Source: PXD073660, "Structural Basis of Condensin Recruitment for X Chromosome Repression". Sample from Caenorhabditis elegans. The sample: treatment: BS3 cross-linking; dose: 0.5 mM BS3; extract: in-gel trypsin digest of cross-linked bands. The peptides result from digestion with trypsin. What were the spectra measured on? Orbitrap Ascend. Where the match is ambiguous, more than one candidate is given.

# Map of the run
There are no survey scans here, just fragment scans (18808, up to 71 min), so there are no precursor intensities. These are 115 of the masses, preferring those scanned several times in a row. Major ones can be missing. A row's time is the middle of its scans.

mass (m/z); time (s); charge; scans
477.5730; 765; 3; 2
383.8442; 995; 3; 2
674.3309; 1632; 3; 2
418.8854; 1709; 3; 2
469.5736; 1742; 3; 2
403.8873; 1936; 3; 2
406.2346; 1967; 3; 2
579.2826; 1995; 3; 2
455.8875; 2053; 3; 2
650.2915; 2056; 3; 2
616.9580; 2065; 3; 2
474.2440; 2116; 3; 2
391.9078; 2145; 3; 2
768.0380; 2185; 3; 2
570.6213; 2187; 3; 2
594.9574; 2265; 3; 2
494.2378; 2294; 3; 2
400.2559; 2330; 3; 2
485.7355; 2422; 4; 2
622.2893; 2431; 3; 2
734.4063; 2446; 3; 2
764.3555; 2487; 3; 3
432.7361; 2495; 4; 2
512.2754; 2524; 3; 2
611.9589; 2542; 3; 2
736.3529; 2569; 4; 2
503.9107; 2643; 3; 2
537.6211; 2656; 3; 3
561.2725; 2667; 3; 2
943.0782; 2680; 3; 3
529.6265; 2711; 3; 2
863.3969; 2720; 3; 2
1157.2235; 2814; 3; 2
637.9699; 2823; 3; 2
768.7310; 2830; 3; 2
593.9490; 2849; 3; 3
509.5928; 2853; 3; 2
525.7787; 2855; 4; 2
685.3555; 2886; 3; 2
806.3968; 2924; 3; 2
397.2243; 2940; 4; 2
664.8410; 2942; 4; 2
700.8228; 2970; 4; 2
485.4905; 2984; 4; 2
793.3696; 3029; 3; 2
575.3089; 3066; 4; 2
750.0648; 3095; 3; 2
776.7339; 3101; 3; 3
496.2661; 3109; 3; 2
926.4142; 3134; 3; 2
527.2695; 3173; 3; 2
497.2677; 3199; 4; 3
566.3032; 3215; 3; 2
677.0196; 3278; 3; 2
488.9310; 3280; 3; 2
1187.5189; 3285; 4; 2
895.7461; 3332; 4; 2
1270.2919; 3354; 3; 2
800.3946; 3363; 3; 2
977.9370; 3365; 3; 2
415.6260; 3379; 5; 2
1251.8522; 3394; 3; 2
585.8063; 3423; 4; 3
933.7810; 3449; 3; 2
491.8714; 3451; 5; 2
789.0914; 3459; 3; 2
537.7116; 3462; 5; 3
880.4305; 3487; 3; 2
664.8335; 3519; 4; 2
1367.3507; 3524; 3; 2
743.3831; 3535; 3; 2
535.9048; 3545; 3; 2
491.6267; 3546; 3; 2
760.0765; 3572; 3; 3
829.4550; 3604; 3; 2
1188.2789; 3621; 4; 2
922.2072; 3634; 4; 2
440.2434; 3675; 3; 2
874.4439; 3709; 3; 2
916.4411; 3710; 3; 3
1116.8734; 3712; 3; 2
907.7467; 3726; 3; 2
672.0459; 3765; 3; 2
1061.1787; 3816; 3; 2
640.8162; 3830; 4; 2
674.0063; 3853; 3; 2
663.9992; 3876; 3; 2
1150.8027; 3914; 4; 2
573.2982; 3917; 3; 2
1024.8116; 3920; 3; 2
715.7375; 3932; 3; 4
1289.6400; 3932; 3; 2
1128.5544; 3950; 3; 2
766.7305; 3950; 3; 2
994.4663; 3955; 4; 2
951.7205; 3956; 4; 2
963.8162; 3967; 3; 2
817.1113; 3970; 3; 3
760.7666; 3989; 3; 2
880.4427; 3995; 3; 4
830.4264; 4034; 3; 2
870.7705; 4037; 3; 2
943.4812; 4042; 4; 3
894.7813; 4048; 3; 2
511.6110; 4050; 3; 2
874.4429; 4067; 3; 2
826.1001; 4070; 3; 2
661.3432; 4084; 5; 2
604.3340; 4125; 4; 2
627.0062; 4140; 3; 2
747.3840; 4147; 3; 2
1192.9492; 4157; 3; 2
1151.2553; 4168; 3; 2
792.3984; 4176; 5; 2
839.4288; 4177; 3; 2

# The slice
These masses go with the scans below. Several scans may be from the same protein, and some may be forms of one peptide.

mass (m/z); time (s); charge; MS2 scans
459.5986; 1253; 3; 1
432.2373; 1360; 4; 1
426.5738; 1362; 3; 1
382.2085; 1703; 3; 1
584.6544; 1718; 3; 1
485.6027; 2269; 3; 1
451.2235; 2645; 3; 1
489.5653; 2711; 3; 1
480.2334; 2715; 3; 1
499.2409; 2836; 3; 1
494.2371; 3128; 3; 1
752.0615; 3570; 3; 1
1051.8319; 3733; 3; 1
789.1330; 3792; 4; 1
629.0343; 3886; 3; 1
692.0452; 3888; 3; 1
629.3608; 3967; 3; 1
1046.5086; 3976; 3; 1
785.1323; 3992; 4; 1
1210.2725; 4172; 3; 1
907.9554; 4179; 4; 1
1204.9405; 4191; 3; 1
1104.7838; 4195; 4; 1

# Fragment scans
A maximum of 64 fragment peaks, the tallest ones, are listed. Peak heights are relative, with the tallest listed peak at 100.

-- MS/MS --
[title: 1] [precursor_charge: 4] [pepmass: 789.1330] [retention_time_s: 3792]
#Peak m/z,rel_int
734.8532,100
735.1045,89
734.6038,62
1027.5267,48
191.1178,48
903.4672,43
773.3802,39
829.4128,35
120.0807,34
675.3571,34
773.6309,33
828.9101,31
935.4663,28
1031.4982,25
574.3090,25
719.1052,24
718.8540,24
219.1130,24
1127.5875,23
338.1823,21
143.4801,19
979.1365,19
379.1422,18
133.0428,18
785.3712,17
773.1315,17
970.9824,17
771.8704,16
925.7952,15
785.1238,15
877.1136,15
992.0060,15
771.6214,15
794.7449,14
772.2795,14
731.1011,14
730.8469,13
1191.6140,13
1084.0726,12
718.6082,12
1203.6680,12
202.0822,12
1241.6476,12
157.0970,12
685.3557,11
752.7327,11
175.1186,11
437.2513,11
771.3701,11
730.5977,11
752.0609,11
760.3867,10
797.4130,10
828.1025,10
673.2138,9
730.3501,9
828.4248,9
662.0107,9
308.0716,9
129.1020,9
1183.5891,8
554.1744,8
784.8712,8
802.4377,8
Likeliest peptide: AFC(+57.02)MM(+31.99)VQSLAINVHDLM(+15.99)LQDITHVYR
Assignment confidence: 0.55
Alternative assignments: AFC(+57.02)M(+31.99)MVQSLAINVHDLM(+15.99)LQDITHVYR - 0.35
These differ only in where the modification sits.
Annotation for the first candidate:
imm(F): 120.0807
imm(C(cam)): 133.0428
y1: 175.1186
a2: 191.1178
b2: 219.1130
y2: 338.1823
b3: 379.1422
y3: 437.2513
internal-C(+57.02)MM(+31.99)V: 554.1744
y4: 574.3090
b5: 673.2138
y5: 675.3571
y17 3+: 685.3557
y24 4+: 734.6038
y24 4+ isotope: 734.8532
y24 4+ 2nd isotope: 735.1045
y19 3+: 752.0609
y12 2+: 760.3867
y25 4+: 771.3701
y25 4+ isotope: 771.6214
y25 4+ 2nd isotope: 771.8704
b6: 772.2795
prec-CH4SO 4+: 773.1315
prec-CH4SO 4+ isotope: 773.3802
prec-CH4SO 4+ 2nd isotope: 773.6309
prec-NH3 4+: 784.8712
prec-NH3 4+ isotope: 785.1238
prec-NH3 4+ 2nd isotope: 785.3712
y20 3+: 794.7449
y13 2+: 828.9101
y13 2+ isotope: 829.4128
y7: 903.4672
y23 3+: 925.7952
y15 2+: 935.4663
y24 3+: 979.1365
y16 2+: 992.0060
y17 2+: 1027.5267
y18 2+: 1084.0726
y19 2+: 1127.5875
y20 2+: 1191.6140

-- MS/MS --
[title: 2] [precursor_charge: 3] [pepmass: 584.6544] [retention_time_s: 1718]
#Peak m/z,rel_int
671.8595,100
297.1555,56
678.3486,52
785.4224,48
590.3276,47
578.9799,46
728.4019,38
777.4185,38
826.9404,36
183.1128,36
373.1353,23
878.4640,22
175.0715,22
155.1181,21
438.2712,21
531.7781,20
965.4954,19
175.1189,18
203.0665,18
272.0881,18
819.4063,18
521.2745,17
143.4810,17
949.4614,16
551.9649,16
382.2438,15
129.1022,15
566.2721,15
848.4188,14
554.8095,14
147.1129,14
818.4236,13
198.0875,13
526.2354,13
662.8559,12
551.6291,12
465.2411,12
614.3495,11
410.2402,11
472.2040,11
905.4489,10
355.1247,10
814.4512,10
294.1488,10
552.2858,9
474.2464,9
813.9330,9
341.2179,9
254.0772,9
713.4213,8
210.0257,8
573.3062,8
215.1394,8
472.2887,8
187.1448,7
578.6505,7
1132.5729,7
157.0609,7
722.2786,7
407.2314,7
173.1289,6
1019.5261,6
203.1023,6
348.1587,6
Likeliest peptide: (+26.02)-VGNLYAGERAEKPPPK
Assignment confidence: 0.55
Annotation:
y1-H2O: 129.1022
y1: 147.1129
a2: 155.1181
b2: 183.1128
b3: 297.1555
y3: 341.2179
a4: 382.2438
b4: 410.2402
y4: 438.2712
y10 2+: 554.8095
b5: 573.3062
prec-H2O 3+: 578.6505
prec-NH3 3+: 578.9799
y11 2+: 590.3276
y12-H2O 2+: 662.8559
y12 2+: 671.8595
y13 2+: 728.4019
y14 2+: 785.4224
y15 2+: 813.9330

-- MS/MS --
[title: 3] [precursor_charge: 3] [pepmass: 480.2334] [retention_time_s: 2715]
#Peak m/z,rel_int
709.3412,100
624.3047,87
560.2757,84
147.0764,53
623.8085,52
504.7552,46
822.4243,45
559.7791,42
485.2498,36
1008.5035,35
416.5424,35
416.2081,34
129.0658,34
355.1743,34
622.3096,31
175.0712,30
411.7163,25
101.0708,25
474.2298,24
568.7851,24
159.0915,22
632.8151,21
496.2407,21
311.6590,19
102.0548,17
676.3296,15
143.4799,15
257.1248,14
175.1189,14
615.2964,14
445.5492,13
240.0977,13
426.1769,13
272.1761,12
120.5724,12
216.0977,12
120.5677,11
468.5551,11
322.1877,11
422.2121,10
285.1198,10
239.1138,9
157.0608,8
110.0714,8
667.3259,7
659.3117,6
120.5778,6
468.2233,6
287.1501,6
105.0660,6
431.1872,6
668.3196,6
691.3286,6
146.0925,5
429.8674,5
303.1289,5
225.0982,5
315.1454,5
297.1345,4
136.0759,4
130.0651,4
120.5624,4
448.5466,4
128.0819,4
Likeliest peptide: SSQQWISHYFR
Assignment confidence: 0.99
Annotation:
imm(Q): 101.0708
imm(H): 110.0714
imm(Y): 136.0759
a2: 147.0764
b2-H2O: 157.0608
imm(W): 159.0915
b2: 175.0712
y1: 175.1189
internal-SQ: 216.0977
internal-SH: 225.0982
internal-QQ: 257.1248
b3-H2O: 285.1198
internal-QW-CO: 287.1501
b3: 303.1289
y4 2+: 311.6590
internal-QW: 315.1454
y2: 322.1877
y5 2+: 355.1743
y6 2+: 411.7163
y9 3+: 422.2121
b4: 431.1872
y3-NH3: 468.2233
prec-H2O 3+: 474.2298
y3: 485.2498
y7-NH3 2+: 496.2407
y7 2+: 504.7552
y8-H2O 2+: 559.7791
y8-NH3 2+: 560.2757
y8 2+: 568.7851
y4: 622.3096
y9-H2O 2+: 623.8085
y9-NH3 2+: 624.3047
y9 2+: 632.8151
y10-H2O 2+: 667.3259
y10 2+: 676.3296
y5-H2O: 691.3286
y5: 709.3412
y6: 822.4243
y7: 1008.5035

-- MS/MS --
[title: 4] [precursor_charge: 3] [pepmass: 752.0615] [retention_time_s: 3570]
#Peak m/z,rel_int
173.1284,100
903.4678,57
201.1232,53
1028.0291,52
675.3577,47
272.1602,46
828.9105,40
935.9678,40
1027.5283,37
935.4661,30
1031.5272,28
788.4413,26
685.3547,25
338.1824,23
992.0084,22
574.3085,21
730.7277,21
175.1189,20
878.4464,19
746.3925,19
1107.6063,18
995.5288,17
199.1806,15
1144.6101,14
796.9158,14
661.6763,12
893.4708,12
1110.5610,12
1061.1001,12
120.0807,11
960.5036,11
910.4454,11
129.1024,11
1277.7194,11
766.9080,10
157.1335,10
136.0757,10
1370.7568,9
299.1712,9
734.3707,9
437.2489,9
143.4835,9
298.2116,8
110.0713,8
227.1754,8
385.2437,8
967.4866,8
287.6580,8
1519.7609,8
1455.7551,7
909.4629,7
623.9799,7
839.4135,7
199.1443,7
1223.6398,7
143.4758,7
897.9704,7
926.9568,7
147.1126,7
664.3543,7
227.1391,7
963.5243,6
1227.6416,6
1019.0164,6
Likeliest peptide: SLAINVHDLM(+15.99)LQDITHVYR
Assignment confidence: 0.99
Annotation:
imm(H): 110.0713
imm(Y): 136.0757
a2: 173.1284
y1: 175.1189
b2: 201.1232
b3: 272.1602
y4 2+: 287.6580
internal-LAI: 298.2116
internal-AIN: 299.1712
y2: 338.1824
b4: 385.2437
y3: 437.2489
y4: 574.3085
y16 3+: 661.6763
y5: 675.3577
y17 3+: 685.3547
prec-CH4SO 3+: 730.7277
y6: 788.4413
y13-CH4SO 2+: 796.9158
y13 2+: 828.9105
y14 2+: 878.4464
y7: 903.4678
b16 2+: 909.4629
y15-NH3 2+: 926.9568
y15 2+: 935.4661
y15 2+ isotope: 935.9678
b9: 963.5243
y16 2+: 992.0084
y17-CH4SO 2+: 995.5288
y17-NH3 2+: 1019.0164
y17 2+: 1027.5283
y17 2+ isotope: 1028.0291
y8: 1031.5272
b10: 1110.5610
y9: 1144.6101
b11: 1223.6398
y10-CH4SO: 1227.6416
y12-CH4SO: 1455.7551
y12: 1519.7609

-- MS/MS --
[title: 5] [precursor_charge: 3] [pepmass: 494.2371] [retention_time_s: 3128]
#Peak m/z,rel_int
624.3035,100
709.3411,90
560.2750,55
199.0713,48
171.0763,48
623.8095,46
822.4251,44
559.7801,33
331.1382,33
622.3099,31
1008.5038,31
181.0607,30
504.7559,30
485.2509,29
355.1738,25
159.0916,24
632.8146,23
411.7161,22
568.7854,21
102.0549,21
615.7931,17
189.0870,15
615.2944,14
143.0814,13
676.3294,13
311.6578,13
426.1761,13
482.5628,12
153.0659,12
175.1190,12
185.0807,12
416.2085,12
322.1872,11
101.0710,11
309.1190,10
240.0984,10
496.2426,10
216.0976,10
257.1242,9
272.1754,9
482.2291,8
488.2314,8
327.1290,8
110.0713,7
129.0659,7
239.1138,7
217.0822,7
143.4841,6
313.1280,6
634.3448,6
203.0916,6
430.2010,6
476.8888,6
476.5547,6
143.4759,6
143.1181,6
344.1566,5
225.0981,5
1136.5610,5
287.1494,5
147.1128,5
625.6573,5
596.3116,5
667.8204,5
Against scan 3, this peptide measures about 42.01 Da heavier. Recurring here: scan 3's y5 2+, y6, y6 2+, y7, y7 2+, y8 2+, y9 2+ and y10 2+. Shifted by that mass: scan 3's b2 to 217.0822.
Likeliest peptide: (+42.01)-SSQQWISHYFR
Assignment confidence: 0.85
Annotation:
imm(Q): 101.0710
a1: 102.0549
imm(H): 110.0713
imm(W): 159.0916
y1: 175.1190
a2: 189.0870
b2-H2O: 199.0713
internal-SQ: 216.0976
b2: 217.0822
internal-SH: 225.0981
internal-QQ: 257.1242
y4 2+: 311.6578
y2: 322.1872
b3-H2O: 327.1290
internal-SQQ: 344.1566
y5 2+: 355.1738
y6 2+: 411.7161
y3: 485.2509
prec-H2O 3+: 488.2314
y7-NH3 2+: 496.2426
y7 2+: 504.7559
y8-H2O 2+: 559.7801
y8-NH3 2+: 560.2750
y8 2+: 568.7854
y4: 622.3099
y9-H2O 2+: 623.8095
y9-NH3 2+: 624.3035
y9 2+: 632.8146
y10-NH3 2+: 667.8204
y10 2+: 676.3294
y5: 709.3411
y6: 822.4251
y7: 1008.5038
y8: 1136.5610

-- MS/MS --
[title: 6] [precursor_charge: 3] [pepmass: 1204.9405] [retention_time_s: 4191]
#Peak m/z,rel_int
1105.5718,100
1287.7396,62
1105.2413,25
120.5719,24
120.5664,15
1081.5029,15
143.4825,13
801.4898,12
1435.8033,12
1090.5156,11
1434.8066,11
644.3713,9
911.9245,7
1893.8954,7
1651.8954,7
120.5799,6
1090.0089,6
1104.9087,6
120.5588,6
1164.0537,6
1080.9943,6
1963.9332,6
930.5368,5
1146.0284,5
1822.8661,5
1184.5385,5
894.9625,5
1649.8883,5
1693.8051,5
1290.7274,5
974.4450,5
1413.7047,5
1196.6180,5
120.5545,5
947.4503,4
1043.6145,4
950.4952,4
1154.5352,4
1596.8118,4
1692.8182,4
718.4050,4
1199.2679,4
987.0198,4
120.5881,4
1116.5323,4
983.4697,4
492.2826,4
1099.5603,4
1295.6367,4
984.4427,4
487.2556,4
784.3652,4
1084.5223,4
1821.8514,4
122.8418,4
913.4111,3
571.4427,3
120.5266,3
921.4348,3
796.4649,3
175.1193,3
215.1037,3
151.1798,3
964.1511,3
Likeliest peptide: DVANC(+57.02)LFTALSHSYLEAANTFPFIEPLVTLMK
Assignment confidence: 0.90
Annotation:
b2: 215.1037
internal-PFIE: 487.2556
y4: 492.2826
y11 2+: 644.3713
y7: 801.4898
y8: 930.5368
b9-H2O: 974.4450
y9: 1043.6145
b20-H2O 2+: 1080.9943
b20-NH3 2+: 1081.5029
b20 2+: 1090.0089
b20 2+ isotope: 1090.5156
b21-H2O 2+: 1154.5352
prec-NH3 3+: 1199.2679
y11: 1287.7396
y12: 1434.8066
y12 isotope: 1435.8033
y14: 1649.8883
b15: 1692.8182
b16: 1821.8514
b16 isotope: 1822.8661
b18: 1963.9332

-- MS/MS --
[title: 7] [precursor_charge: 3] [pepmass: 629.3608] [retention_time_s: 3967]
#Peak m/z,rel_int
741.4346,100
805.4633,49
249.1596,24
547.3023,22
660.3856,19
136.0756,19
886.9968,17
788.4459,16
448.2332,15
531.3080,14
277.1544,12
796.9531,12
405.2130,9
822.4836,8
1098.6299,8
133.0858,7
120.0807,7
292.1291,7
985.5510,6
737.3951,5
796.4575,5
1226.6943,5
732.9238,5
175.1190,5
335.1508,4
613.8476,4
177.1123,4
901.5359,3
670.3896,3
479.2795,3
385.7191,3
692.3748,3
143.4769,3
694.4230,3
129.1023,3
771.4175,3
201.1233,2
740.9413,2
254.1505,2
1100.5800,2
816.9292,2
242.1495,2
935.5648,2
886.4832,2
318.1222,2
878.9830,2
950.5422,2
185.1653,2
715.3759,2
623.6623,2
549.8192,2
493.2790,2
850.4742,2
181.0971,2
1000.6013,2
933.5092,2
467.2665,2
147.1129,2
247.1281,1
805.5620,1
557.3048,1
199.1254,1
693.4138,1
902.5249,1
Likeliest peptide: IYQPLRN(+0.98)VLQLVIC(+57.02)R
Assignment confidence: 0.95
Annotation:
imm(Y): 136.0756
y1: 175.1190
internal-LQ: 242.1495
a2: 249.1596
b2: 277.1544
internal-YQ: 292.1291
y2-NH3: 318.1222
y2: 335.1508
b3: 405.2130
y3: 448.2332
b8 2+: 493.2790
y4: 547.3023
b9 2+: 549.8192
b10 2+: 613.8476
y5: 660.3856
b11 2+: 670.3896
internal-PLRN(+0.98)VL: 694.4230
y12-NH3 2+: 732.9238
y12 2+: 741.4346
y6-NH3: 771.4175
y6: 788.4459
y13-NH3 2+: 796.9531
y13 2+: 805.4633
b7: 886.4832
y14 2+: 886.9968
y7: 901.5359
b8: 985.5510
y8: 1000.6013
b9: 1098.6299
b10: 1226.6943

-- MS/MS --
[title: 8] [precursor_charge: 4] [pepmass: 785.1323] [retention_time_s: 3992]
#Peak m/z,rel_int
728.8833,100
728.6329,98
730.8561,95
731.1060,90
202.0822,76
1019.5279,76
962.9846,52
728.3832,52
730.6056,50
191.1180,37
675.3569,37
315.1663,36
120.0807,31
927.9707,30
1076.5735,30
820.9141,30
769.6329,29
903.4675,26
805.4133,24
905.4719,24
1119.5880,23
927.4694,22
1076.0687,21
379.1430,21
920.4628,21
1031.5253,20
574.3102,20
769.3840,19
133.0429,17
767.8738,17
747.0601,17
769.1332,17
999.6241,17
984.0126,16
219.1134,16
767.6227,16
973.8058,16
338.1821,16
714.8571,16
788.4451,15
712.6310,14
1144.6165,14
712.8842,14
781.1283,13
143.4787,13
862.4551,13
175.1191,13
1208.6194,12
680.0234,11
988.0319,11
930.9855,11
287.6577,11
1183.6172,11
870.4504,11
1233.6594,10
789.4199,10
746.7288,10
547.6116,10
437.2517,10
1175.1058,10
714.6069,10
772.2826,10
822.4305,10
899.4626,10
Relative to scan 4, the neutral mass is about 883.34 Da heavier. Shared peaks include scan 4's y3, y4, y4 2+, y5, y6, y7, y8 and y9.
Likeliest peptide: AFC(+57.02)M(+15.99)M(+15.99)VQSLAINVHDLMLQDITHVYR
Assignment confidence: 0.99
Annotation:
imm(F): 120.0807
imm(C(cam)): 133.0429
y1: 175.1191
a2: 191.1180
b2: 219.1134
y4 2+: 287.6577
internal-VQS: 315.1663
y2: 338.1821
b3: 379.1430
y3: 437.2517
y13 3+: 547.6116
y4: 574.3102
y5: 675.3569
y17 3+: 680.0234
y24 4+: 730.6056
y24 4+ isotope: 730.8561
y24 4+ 2nd isotope: 731.1060
y19 3+: 746.7288
y19 3+ isotope: 747.0601
prec-CH4SO 4+: 769.1332
prec-CH4SO 4+ isotope: 769.3840
prec-CH4SO 4+ 2nd isotope: 769.6329
b6: 772.2826
y6: 788.4451
y20 3+: 789.4199
y13 2+: 820.9141
y21 3+: 822.4305
y14 2+: 870.4504
y7: 903.4675
y23 3+: 920.4628
y15 2+: 927.4694
y15 2+ isotope: 927.9707
y24 3+: 973.8058
y16 2+: 984.0126
y17 2+: 1019.5279
y8: 1031.5253
y18 2+: 1076.0687
y18 2+ isotope: 1076.5735
y19 2+: 1119.5880
y9: 1144.6165
y20-NH3 2+: 1175.1058
y20 2+: 1183.6172

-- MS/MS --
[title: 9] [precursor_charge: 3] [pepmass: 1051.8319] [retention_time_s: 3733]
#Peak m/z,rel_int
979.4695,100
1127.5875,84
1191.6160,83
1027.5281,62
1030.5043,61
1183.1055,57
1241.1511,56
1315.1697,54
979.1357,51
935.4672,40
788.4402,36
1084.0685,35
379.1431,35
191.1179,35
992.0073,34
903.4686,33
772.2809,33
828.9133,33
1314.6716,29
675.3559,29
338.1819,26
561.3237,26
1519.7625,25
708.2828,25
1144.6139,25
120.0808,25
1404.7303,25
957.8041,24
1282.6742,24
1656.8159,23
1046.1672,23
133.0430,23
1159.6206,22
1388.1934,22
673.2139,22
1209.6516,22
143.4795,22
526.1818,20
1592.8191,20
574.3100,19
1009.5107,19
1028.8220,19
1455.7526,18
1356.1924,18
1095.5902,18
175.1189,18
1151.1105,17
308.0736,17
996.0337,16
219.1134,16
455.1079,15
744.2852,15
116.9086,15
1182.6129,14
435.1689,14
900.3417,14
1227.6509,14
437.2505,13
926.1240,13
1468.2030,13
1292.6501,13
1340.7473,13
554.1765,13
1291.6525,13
Relative to scan 8, this peptide measures about 15.97 Da heavier. Recurring here: that scan's y1, y2, y3, y4, y5, y6, y7 and y9. Shifted by that mass, divided by the ion's charge: scan 8's y13 2+ to 828.9133, y15 2+ to 935.4672, y16 2+ to 992.0073, y17 2+ to 1027.5281, y18 2+ to 1084.0685.
Likeliest peptide: AFC(+57.02)MM(+31.99)VQSLAINVHDLM(+15.99)LQDITHVYR
Assignment confidence: 0.55
Alternative assignments: AFC(+57.02)M(+31.99)MVQSLAINVHDLM(+15.99)LQDITHVYR - 0.35
These differ only in where the modification sits.
Annotation for the first candidate:
imm(F): 120.0808
imm(C(cam)): 133.0430
y1: 175.1189
a2: 191.1179
b2: 219.1134
y2: 338.1819
b3: 379.1431
y3: 437.2505
internal-C(+57.02)MM(+31.99): 455.1079
internal-C(+57.02)MM(+31.99)V: 554.1765
y4: 574.3100
b5: 673.2139
y5: 675.3559
a6: 744.2852
b6: 772.2809
y6: 788.4402
y13 2+: 828.9133
b7: 900.3417
y7: 903.4686
y15 2+: 935.4672
y24 3+: 979.1357
y24 3+ isotope: 979.4695
y16 2+: 992.0073
y17 2+: 1027.5281
prec-CH4SO 3+: 1030.5043
prec-NH3 3+: 1046.1672
y18 2+: 1084.0685
y19-CH4SO 2+: 1095.5902
y19 2+: 1127.5875
y9: 1144.6139
y20-CH4SO 2+: 1159.6206
y20-H2O 2+: 1182.6129
y20-NH3 2+: 1183.1055
y20 2+: 1191.6160
y10-CH4SO: 1227.6509
y21 2+: 1241.1511
y10: 1291.6525
y10 isotope: 1292.6501
y23-CH4SO 2+: 1356.1924
y23 2+: 1388.1934
y11: 1404.7303
y12-CH4SO: 1455.7526
y24 2+: 1468.2030
y12: 1519.7625
y13-CH4SO: 1592.8191
y13: 1656.8159

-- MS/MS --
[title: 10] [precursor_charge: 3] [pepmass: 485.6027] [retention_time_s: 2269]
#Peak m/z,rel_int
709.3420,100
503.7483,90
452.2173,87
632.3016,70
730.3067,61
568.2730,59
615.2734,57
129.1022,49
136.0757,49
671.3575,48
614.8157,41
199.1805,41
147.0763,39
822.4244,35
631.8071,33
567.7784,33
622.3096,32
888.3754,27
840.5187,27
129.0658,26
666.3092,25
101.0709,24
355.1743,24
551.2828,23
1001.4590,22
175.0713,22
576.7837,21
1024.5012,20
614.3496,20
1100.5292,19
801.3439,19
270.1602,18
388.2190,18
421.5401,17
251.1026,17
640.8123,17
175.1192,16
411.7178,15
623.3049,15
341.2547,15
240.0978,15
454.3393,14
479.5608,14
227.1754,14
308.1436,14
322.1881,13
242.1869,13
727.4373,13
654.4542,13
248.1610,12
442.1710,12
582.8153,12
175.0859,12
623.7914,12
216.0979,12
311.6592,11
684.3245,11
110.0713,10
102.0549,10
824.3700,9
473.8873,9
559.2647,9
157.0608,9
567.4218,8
Likeliest peptide: ILKVLSADYGM(+15.99)TK
Assignment confidence: 0.99
Annotation:
y1-H2O: 129.1022
imm(Y): 136.0757
a2: 199.1805
b2: 227.1754
y2: 248.1610
y5 2+: 308.1436
internal-LKV: 341.2547
y4-CH4SO: 388.2190
y4: 452.2173
b4: 454.3393
y5-CH4SO: 551.2828
b5: 567.4218
y11-CH4SO 2+: 582.8153
y11 2+: 614.8157
b6: 654.4542
y6-CH4SO: 666.3092
y12 2+: 671.3575
y6: 730.3067
y7: 801.3439
b8: 840.5187
y8: 888.3754
y9: 1001.4590
y10: 1100.5292

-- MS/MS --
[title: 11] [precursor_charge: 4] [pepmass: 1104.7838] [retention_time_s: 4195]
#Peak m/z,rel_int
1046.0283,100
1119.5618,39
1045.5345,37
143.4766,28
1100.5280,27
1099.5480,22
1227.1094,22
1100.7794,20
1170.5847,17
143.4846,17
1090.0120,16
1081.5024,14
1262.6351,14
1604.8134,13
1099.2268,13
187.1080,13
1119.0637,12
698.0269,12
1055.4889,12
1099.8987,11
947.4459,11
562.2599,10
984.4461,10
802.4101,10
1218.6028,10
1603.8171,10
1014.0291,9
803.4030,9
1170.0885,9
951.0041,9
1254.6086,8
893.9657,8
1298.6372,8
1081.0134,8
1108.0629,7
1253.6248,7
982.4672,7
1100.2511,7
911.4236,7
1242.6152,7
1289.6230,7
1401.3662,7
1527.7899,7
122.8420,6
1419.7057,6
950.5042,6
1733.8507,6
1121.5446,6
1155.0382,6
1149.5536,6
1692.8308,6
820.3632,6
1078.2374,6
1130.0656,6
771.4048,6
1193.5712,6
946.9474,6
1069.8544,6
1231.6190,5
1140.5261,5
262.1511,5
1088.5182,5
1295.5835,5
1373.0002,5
Relative to scan 6, the neutral mass is about 803.31 Da heavier. Shared peaks include scan 6's b15 and b20 2+. Shifted by that mass, divided by the ion's charge: that scan's y4 to 1295.5835 (y12 here), y7 to 1604.8134 (y15 here), y8 to 1733.8507 (y16 here), y11 2+ to 1046.0283 (y19 2+ here).
Likeliest peptide: DVANC(+57.02)LFTALSHSYLEAANTFPFIEPLVTLM(+15.99)KEN(+0.98)GEGSGR
Assignment confidence: 0.55
Annotation:
a2: 187.1080
y6: 562.2599
b7: 820.3632
b16 2+: 911.4236
b17 2+: 946.9474
b17 2+ isotope: 947.4459
b18 2+: 982.4672
y19-CH4SO 2+: 1014.0291
y19 2+: 1046.0283
b20-H2O 2+: 1081.0134
b20-NH3 2+: 1081.5024
b10-NH3: 1088.5182
b20 2+: 1090.0120
prec-NH3 4+: 1100.5280
prec-NH3 4+ isotope: 1100.7794
y20 2+: 1119.5618
b21-NH3 2+: 1155.0382
y21 2+: 1170.0885
y21 2+ isotope: 1170.5847
y22-NH3 2+: 1218.6028
y22 2+: 1227.1094
y23-H2O 2+: 1253.6248
y23 2+: 1262.6351
y24-NH3 2+: 1289.6230
y12: 1295.5835
y38 3+: 1401.3662
y15: 1604.8134
b15: 1692.8308
y16: 1733.8507

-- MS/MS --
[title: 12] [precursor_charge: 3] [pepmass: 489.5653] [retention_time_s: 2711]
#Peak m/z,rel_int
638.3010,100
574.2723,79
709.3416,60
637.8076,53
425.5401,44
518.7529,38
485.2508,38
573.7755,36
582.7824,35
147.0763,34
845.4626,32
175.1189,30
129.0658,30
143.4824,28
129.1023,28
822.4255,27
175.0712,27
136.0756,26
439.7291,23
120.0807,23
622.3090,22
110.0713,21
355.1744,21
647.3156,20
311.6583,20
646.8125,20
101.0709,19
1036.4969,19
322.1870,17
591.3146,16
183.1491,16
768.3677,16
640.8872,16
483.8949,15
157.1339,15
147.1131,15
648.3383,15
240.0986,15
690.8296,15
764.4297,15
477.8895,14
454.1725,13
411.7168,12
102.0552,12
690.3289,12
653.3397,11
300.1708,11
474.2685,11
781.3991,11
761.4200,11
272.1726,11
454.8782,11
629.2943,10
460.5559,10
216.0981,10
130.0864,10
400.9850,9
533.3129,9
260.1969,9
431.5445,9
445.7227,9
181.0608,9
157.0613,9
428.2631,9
Likeliest peptide: unknown

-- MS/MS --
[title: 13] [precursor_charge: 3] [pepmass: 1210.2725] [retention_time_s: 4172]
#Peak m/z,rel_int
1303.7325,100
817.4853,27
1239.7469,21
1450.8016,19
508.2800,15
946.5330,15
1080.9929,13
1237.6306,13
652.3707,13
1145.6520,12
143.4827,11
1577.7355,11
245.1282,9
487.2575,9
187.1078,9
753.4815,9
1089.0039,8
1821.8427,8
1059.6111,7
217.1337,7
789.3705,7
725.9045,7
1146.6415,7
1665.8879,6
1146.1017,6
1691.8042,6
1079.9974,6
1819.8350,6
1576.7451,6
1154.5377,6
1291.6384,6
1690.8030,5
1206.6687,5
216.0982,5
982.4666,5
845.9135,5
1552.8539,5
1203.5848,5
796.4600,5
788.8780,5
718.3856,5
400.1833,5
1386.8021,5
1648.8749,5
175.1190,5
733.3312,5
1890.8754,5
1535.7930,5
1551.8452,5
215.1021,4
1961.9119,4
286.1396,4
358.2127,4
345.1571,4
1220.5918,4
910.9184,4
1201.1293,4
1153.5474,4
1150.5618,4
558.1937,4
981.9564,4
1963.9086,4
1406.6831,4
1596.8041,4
Against scan 6, the neutral mass is about 16.00 Da heavier. The peaks in common include scan 6's b2, b16 and b18. Shifted by that mass: scan 6's y4 to 508.2800, y7 to 817.4853, y8 to 946.5330, y9 to 1059.6111, y11 to 1303.7325.
Likeliest peptide: DVANC(+57.02)LFTALSHSYLEAANTFPFIEPLVTLM(+15.99)K
Assignment confidence: 0.90
Annotation:
a2: 187.1078
b2: 215.1021
internal-NT: 216.0982
internal-FP-CO: 217.1337
internal-FP: 245.1282
b3: 286.1396
internal-PFI: 358.2127
b4: 400.1833
internal-PFIE: 487.2575
y4: 508.2800
y11 2+: 652.3707
y12 2+: 725.9045
y7-CH4SO: 753.4815
y7: 817.4853
y8: 946.5330
b18 2+: 982.4666
y9: 1059.6111
b20-H2O 2+: 1080.9929
b21-H2O 2+: 1154.5377
y10: 1206.6687
y11: 1303.7325
y12-CH4SO: 1386.8021
b25 2+: 1406.6831
y12: 1450.8016
y13: 1551.8452
y13 isotope: 1552.8539
y14-NH3: 1648.8749
y14: 1665.8879
b16: 1821.8427
b18: 1963.9086

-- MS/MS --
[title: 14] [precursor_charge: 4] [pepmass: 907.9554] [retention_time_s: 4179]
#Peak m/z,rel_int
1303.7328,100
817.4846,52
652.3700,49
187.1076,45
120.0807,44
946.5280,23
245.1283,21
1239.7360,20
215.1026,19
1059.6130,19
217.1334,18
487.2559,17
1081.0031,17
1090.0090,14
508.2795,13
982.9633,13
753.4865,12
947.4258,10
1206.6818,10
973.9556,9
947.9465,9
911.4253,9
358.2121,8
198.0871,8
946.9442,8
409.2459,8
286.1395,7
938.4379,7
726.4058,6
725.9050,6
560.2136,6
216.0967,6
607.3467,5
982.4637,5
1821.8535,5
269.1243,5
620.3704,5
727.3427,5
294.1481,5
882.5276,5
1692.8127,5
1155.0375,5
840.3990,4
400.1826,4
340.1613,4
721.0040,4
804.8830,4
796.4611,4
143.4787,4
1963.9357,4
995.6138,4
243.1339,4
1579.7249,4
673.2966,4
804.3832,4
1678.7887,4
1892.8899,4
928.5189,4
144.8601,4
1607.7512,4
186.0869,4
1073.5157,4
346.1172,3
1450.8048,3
Same neutral mass as scan 13, at another charge and at about the same time. The peaks in common include that scan's y7, y8, y9, y10, y11, y11 2+, y12 and y12 2+.
Likeliest peptide: DVANC(+57.02)LFTALSHSYLEAANTFPFIEPLVTLM(+15.99)K
Assignment confidence: 0.99
Annotation:
imm(F): 120.0807
internal-AN: 186.0869
a2: 187.1076
internal-NT-H2O: 198.0871
b2: 215.1026
internal-NT: 216.0967
internal-FP-CO: 217.1334
internal-LE: 243.1339
internal-FP: 245.1283
b3: 286.1395
y2: 294.1481
internal-ANC(+57.02): 346.1172
internal-PFI: 358.2121
b4: 400.1826
y7 2+: 409.2459
internal-PFIE: 487.2559
y4: 508.2795
b5: 560.2136
y5: 607.3467
y11-CH4SO 2+: 620.3704
y11 2+: 652.3700
b6: 673.2966
y12 2+: 725.9050
y12 2+ isotope: 726.4058
y7-CH4SO: 753.4865
y7: 817.4846
y8-CH4SO: 882.5276
b16 2+: 911.4253
y8-H2O: 928.5189
b17-NH3 2+: 938.4379
y8: 946.5280
b17 2+: 946.9442
b18-NH3 2+: 973.9556
b18 2+: 982.4637
y9-CH4SO: 995.6138
y9: 1059.6130
b20-H2O 2+: 1081.0031
b20 2+: 1090.0090
b21-NH3 2+: 1155.0375
y10: 1206.6818
y11-CH4SO: 1239.7360
y11: 1303.7328
y12: 1450.8048
b14: 1579.7249
b15: 1692.8127
b16: 1821.8535
b17: 1892.8899
b18: 1963.9357

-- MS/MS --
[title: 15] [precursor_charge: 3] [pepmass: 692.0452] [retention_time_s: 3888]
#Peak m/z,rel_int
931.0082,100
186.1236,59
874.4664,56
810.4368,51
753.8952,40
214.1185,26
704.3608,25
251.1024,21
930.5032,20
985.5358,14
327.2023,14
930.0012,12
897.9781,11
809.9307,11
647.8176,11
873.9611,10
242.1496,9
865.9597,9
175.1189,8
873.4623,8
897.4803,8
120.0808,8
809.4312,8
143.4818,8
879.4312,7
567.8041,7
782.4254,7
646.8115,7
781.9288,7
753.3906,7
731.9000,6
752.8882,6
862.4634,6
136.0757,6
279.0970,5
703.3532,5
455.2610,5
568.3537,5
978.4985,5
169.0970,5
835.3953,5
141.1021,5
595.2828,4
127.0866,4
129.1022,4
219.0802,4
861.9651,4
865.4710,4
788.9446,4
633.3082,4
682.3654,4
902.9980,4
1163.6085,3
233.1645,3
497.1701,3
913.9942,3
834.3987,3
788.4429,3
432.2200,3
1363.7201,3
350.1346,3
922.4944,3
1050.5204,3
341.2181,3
Likeliest peptide: NVLQLVIC(+57.02)RVGNLYAGER
Assignment confidence: 0.99
Annotation:
imm(Y): 136.0757
y1: 175.1189
a2: 186.1236
b2: 214.1185
internal-LQ: 242.1496
b3: 327.2023
internal-VLQ: 341.2181
y4: 432.2200
b4: 455.2610
y10 2+: 567.8041
y5: 595.2828
y11 2+: 647.8176
y12 2+: 704.3608
y13 2+: 753.8952
y14 2+: 810.4368
y15-NH3 2+: 865.9597
y15 2+: 874.4664
y8: 879.4312
y16-NH3 2+: 922.4944
y16 2+: 931.0082
y9: 978.4985

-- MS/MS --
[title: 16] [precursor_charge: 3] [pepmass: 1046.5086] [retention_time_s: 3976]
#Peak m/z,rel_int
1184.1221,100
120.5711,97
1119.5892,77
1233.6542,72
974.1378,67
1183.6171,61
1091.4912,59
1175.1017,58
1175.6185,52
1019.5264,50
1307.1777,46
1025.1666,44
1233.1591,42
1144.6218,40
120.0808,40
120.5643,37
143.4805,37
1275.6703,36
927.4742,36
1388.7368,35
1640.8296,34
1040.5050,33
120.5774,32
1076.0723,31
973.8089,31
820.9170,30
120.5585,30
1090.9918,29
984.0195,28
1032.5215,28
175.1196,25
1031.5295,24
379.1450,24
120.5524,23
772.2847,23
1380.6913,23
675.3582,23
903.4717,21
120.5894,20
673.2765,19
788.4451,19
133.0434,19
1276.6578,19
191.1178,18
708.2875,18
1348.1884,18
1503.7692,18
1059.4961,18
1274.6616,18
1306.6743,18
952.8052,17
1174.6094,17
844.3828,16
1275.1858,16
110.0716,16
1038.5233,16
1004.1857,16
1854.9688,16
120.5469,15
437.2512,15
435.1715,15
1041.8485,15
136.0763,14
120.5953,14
The same neutral mass as scan 8, at another charge and at about the same time. The peaks in common include scan 8's y13 2+, y15 2+, y16 2+, y17 2+, y18 2+, y19 2+, y20 2+ and y24 3+.
Likeliest peptide: AFC(+57.02)M(+15.99)M(+15.99)VQSLAINVHDLMLQDITHVYR
Assignment confidence: 0.99
Annotation:
imm(H): 110.0716
imm(F): 120.0808
imm(C(cam)): 133.0434
imm(Y): 136.0763
y1: 175.1196
a2: 191.1178
b3: 379.1450
y3: 437.2512
y5: 675.3582
b6-CH4SO: 708.2875
b6: 772.2847
y6: 788.4451
y13 2+: 820.9170
y7: 903.4717
y15 2+: 927.4742
y24 3+: 973.8089
y24 3+ isotope: 974.1378
y16 2+: 984.0195
y17 2+: 1019.5264
y8: 1031.5295
prec-H2O 3+: 1040.5050
y18 2+: 1076.0723
y19 2+: 1119.5892
y9: 1144.6218
y20-H2O 2+: 1174.6094
y20-NH3 2+: 1175.1017
y20 2+: 1183.6171
y20 2+ isotope: 1184.1221
y21 2+: 1233.1591
y21 2+ isotope: 1233.6542
y10: 1275.6703
y22 2+: 1306.6743
y22 2+ isotope: 1307.1777
y11: 1388.7368
y12: 1503.7692
y13: 1640.8296

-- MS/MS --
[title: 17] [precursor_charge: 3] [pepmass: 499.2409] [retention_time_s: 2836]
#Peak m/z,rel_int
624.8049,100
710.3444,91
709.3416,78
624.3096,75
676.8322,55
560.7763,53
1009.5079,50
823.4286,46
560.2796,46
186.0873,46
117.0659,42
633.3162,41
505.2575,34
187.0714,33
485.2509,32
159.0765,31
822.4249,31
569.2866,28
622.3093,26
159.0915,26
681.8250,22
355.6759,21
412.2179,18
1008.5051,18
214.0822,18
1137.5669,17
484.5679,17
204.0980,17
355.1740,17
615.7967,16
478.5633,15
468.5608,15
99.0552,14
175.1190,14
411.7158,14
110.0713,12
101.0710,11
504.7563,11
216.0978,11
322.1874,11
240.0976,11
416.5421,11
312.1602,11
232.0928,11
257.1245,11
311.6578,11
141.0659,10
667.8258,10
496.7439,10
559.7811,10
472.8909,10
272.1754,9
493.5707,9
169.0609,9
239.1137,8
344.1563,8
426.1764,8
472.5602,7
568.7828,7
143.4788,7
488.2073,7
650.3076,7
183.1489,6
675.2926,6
Compared with scan 3, the neutral mass is about 57.02 Da heavier. Recurring here: scan 3's y4 2+, y5, y5 2+, y6, y6 2+, y7, y7 2+ and y8 2+. Moved by the same mass: scan 3's b2 to 232.0928, b4 to 488.2073.
Likeliest peptide: (+57.02)-SSQQWISHYFR
Assignment confidence: 0.70
Annotation:
imm(Q): 101.0710
imm(H): 110.0713
a1: 117.0659
imm(W): 159.0915
y1: 175.1190
a2: 204.0980
b2-H2O: 214.0822
b2: 232.0928
y4 2+: 311.6578
y2: 322.1874
internal-SQQ: 344.1563
y5 2+: 355.1740
y6 2+: 411.7158
y3: 485.2509
b4: 488.2073
y7 2+: 504.7563
y8-H2O 2+: 559.7811
y8 2+: 568.7828
y4: 622.3093
y5: 709.3416
y6: 822.4249
y7: 1008.5051

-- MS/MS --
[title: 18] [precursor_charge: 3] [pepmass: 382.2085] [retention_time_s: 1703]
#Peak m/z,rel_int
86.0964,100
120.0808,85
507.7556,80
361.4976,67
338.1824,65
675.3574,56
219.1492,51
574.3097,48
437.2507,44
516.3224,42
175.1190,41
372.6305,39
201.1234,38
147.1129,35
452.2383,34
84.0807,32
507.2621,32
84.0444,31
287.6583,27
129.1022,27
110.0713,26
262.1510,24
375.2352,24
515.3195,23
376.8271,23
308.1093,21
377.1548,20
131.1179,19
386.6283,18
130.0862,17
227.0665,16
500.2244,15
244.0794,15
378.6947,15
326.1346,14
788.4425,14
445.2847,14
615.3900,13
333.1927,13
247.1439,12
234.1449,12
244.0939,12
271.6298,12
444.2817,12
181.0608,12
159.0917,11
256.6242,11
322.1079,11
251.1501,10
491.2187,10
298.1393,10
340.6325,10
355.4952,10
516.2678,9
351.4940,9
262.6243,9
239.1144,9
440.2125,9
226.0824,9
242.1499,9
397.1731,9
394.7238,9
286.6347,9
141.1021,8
Against scan 4, the neutral mass is about 1109.56 Da lighter. Shared peaks include scan 4's y1, y2, y3, y4, y4 2+, y5 and y6.
Likeliest peptide: LQDITHVYR
Assignment confidence: 0.99
Annotation:
imm(Q-NH3): 84.0444
imm(L/I): 86.0964
imm(H): 110.0713
y1: 175.1190
b2: 242.1499
y4 2+: 287.6583
y2: 338.1824
y6 2+: 394.7238
y3: 437.2507
y7 2+: 452.2383
y8-H2O 2+: 507.2621
y8-NH3 2+: 507.7556
y8 2+: 516.2678
y4: 574.3097
y5: 675.3574
y6: 788.4425

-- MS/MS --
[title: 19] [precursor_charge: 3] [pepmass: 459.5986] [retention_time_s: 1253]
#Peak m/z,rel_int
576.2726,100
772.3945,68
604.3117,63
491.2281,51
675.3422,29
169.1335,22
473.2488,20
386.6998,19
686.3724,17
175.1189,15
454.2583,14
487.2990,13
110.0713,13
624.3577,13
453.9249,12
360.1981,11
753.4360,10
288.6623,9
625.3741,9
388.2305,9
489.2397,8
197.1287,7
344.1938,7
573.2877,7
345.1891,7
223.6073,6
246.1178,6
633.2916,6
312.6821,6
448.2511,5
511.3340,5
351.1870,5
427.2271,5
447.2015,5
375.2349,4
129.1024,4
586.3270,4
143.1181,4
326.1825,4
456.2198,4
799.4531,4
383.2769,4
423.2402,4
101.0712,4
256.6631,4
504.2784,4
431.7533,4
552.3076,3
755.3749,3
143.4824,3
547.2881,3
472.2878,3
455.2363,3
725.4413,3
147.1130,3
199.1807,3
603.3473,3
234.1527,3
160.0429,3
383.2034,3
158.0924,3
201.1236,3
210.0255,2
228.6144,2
Likeliest peptide: RLLQNQHVNVR
Assignment confidence: 0.99
Annotation:
imm(Q): 101.0712
imm(H): 110.0713
y1-NH3: 158.0924
y1: 175.1189
y5 2+: 312.6821
b3: 383.2769
y3: 388.2305
prec-NH3 3+: 453.9249
prec-NH3 3+ isotope: 454.2583
y4: 487.2990
b4: 511.3340
b9 2+: 552.3076
y5: 624.3577
b5: 625.3741
a6: 725.4413
b6: 753.4360

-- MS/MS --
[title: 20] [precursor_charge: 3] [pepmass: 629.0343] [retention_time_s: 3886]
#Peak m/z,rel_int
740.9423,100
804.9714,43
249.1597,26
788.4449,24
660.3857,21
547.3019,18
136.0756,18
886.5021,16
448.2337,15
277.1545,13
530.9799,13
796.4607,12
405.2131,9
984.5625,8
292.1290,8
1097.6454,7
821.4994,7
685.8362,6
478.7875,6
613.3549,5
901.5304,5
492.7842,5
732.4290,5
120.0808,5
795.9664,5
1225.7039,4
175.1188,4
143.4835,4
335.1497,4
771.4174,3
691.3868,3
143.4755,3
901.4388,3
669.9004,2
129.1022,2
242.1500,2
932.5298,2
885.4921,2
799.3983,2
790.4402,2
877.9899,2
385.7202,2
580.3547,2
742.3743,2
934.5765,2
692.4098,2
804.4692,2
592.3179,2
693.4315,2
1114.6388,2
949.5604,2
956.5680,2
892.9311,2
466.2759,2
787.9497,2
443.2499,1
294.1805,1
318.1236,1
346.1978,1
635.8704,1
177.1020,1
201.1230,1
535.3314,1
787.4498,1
Against scan 7, this peptide measures about 0.98 Da lighter. Recurring here: that scan's b3, y1, y2, y3, y4, y5, y6 and y7. Moved by the same mass, divided by the ion's charge: scan 7's b7 to 885.4921, b8 to 984.5625, b8 2+ to 492.7842, b9 to 1097.6454, b10 to 1225.7039.
Likeliest peptide: IYQPLRNVLQLVIC(+57.02)R
Assignment confidence: 0.99
Annotation:
imm(Y): 136.0756
y1: 175.1188
internal-LQ: 242.1500
a2: 249.1597
b2: 277.1545
internal-YQ: 292.1290
y2-NH3: 318.1236
y2: 335.1497
b3: 405.2131
b7 2+: 443.2499
y3: 448.2337
b8 2+: 492.7842
y4: 547.3019
internal-PLRNV: 580.3547
b10 2+: 613.3549
y10 2+: 635.8704
y5: 660.3857
b11 2+: 669.9004
y11 2+: 692.4098
y12-NH3 2+: 732.4290
y12 2+: 740.9423
y6-NH3: 771.4174
y6: 788.4449
y13-NH3 2+: 796.4607
y13 2+: 804.9714
y14-NH3 2+: 877.9899
b7: 885.4921
y14 2+: 886.5021
y7: 901.5304
a8: 956.5680
b8: 984.5625
b9: 1097.6454
y9: 1114.6388
b10: 1225.7039

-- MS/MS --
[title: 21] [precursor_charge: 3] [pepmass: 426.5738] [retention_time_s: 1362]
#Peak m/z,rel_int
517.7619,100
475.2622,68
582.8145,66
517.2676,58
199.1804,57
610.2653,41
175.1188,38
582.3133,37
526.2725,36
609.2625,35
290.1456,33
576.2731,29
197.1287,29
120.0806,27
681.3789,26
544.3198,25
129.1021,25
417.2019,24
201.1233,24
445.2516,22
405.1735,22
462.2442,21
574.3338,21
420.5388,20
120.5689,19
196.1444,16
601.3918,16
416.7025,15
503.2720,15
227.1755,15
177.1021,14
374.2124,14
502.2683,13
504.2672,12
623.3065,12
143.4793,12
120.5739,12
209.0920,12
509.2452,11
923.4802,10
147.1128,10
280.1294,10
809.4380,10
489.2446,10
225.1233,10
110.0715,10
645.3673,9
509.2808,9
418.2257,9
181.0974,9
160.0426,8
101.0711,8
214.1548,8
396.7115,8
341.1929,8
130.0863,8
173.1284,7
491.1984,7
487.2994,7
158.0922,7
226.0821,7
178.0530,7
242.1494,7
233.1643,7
Likeliest peptide: none found

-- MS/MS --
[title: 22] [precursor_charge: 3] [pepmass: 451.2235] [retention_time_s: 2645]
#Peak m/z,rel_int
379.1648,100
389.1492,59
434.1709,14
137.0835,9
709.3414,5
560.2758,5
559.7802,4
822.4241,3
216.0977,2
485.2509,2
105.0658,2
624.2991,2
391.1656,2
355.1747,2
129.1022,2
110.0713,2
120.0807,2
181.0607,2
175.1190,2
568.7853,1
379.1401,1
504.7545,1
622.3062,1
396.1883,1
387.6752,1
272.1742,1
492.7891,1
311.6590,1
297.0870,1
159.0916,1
Compared with scan 3, this peptide measures about 87.03 Da lighter. Recurring here: scan 3's y3, y4, y4 2+, y5, y5 2+, y6, y7 2+ and y8 2+. Shifted by that mass: scan 3's b3 to 216.0977 (b2 here).
Likeliest peptide: SQQWISHYFR
Assignment confidence: 0.99
Annotation:
imm(H): 110.0713
imm(F): 120.0807
imm(W): 159.0916
y1: 175.1190
b2: 216.0977
y4 2+: 311.6590
y5 2+: 355.1747
y3: 485.2509
y7 2+: 504.7545
y8-H2O 2+: 559.7802
y8-NH3 2+: 560.2758
y8 2+: 568.7853
y4: 622.3062
y9-NH3 2+: 624.2991
y5: 709.3414
y6: 822.4241

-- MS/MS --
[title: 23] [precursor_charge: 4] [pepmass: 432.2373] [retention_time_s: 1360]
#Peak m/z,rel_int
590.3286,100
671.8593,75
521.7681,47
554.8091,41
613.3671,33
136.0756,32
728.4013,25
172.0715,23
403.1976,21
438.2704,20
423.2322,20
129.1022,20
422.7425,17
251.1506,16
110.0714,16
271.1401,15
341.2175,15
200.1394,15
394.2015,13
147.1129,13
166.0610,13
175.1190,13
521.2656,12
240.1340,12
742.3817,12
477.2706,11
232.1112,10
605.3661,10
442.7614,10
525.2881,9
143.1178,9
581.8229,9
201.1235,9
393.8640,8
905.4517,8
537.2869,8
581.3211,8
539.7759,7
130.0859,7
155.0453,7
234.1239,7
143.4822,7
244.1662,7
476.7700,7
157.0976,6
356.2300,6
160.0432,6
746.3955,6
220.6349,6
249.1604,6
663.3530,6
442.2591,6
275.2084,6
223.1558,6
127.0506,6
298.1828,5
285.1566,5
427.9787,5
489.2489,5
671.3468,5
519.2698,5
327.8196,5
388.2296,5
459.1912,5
Likeliest peptide: VGNLYAGERAEKPPPK
Assignment confidence: 0.99
Annotation:
a2: 129.1022
y1-NH3: 130.0859
imm(Y): 136.0756
y1: 147.1129
b2: 157.0976
internal-GN: 172.0715
y2: 244.1662
b3: 271.1401
internal-GNL: 285.1566
y3: 341.2175
prec-NH3 4+: 427.9787
y4: 438.2704
y10 2+: 554.8091
y11-H2O 2+: 581.3211
y11-H2O 2+ isotope: 581.8229
y11 2+: 590.3286
y12 2+: 671.8593
y13 2+: 728.4013

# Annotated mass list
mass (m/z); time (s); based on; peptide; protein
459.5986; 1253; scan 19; RLLQNQHVNVR; dpy-28
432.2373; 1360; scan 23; VGNLYAGERAEKPPPK; dpy-28
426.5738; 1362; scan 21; unassigned; -
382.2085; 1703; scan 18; LQDITHVYR; dpy-28
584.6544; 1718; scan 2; (+26.02)-VGNLYAGERAEKPPPK (uncertain); dpy-28, if the peptide is right
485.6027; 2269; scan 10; ILKVLSADYGM(+15.99)TK; dpy-28
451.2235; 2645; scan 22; SQQWISHYFR; dpy-28
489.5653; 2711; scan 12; unassigned; -
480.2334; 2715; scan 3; SSQQWISHYFR; dpy-28
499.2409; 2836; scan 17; (+57.02)-SSQQWISHYFR (uncertain); dpy-28, if the peptide is right
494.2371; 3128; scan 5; (+42.01)-SSQQWISHYFR; dpy-28
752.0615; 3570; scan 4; SLAINVHDLM(+15.99)LQDITHVYR; dpy-28
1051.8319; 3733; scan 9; AFC(+57.02)MM(+31.99)VQSLAINVHDLM(+15.99)LQDITHVYR (site uncertain); dpy-28
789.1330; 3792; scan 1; AFC(+57.02)MM(+31.99)VQSLAINVHDLM(+15.99)LQDITHVYR (site uncertain); dpy-28
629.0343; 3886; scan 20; IYQPLRNVLQLVIC(+57.02)R; dpy-28
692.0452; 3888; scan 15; NVLQLVIC(+57.02)RVGNLYAGER; dpy-28
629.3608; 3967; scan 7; IYQPLRN(+0.98)VLQLVIC(+57.02)R; dpy-28
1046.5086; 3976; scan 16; AFC(+57.02)M(+15.99)M(+15.99)VQSLAINVHDLMLQDITHVYR; dpy-28
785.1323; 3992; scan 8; AFC(+57.02)M(+15.99)M(+15.99)VQSLAINVHDLMLQDITHVYR; dpy-28
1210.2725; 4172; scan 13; DVANC(+57.02)LFTALSHSYLEAANTFPFIEPLVTLM(+15.99)K; dpy-28
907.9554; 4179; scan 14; DVANC(+57.02)LFTALSHSYLEAANTFPFIEPLVTLM(+15.99)K; dpy-28
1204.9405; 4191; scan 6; DVANC(+57.02)LFTALSHSYLEAANTFPFIEPLVTLMK; dpy-28
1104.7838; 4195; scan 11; DVANC(+57.02)LFTALSHSYLEAANTFPFIEPLVTLM(+15.99)KEN(+0.98)GEGSGR (uncertain); dpy-28, if the peptide is right

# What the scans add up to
- Scans 1, 3, 4, 5, 6, 7, 8, 9, 10, 13, 14, 15, 16, 18, 19, 20, 22 and 23: 11 peptides of Condensin complex subunit 1 (dpy-28, Q9U2M1). These scans cover residues 265-320 and 329-395 of its 1499 residues. Scans 2, 11 and 17 may belong here too.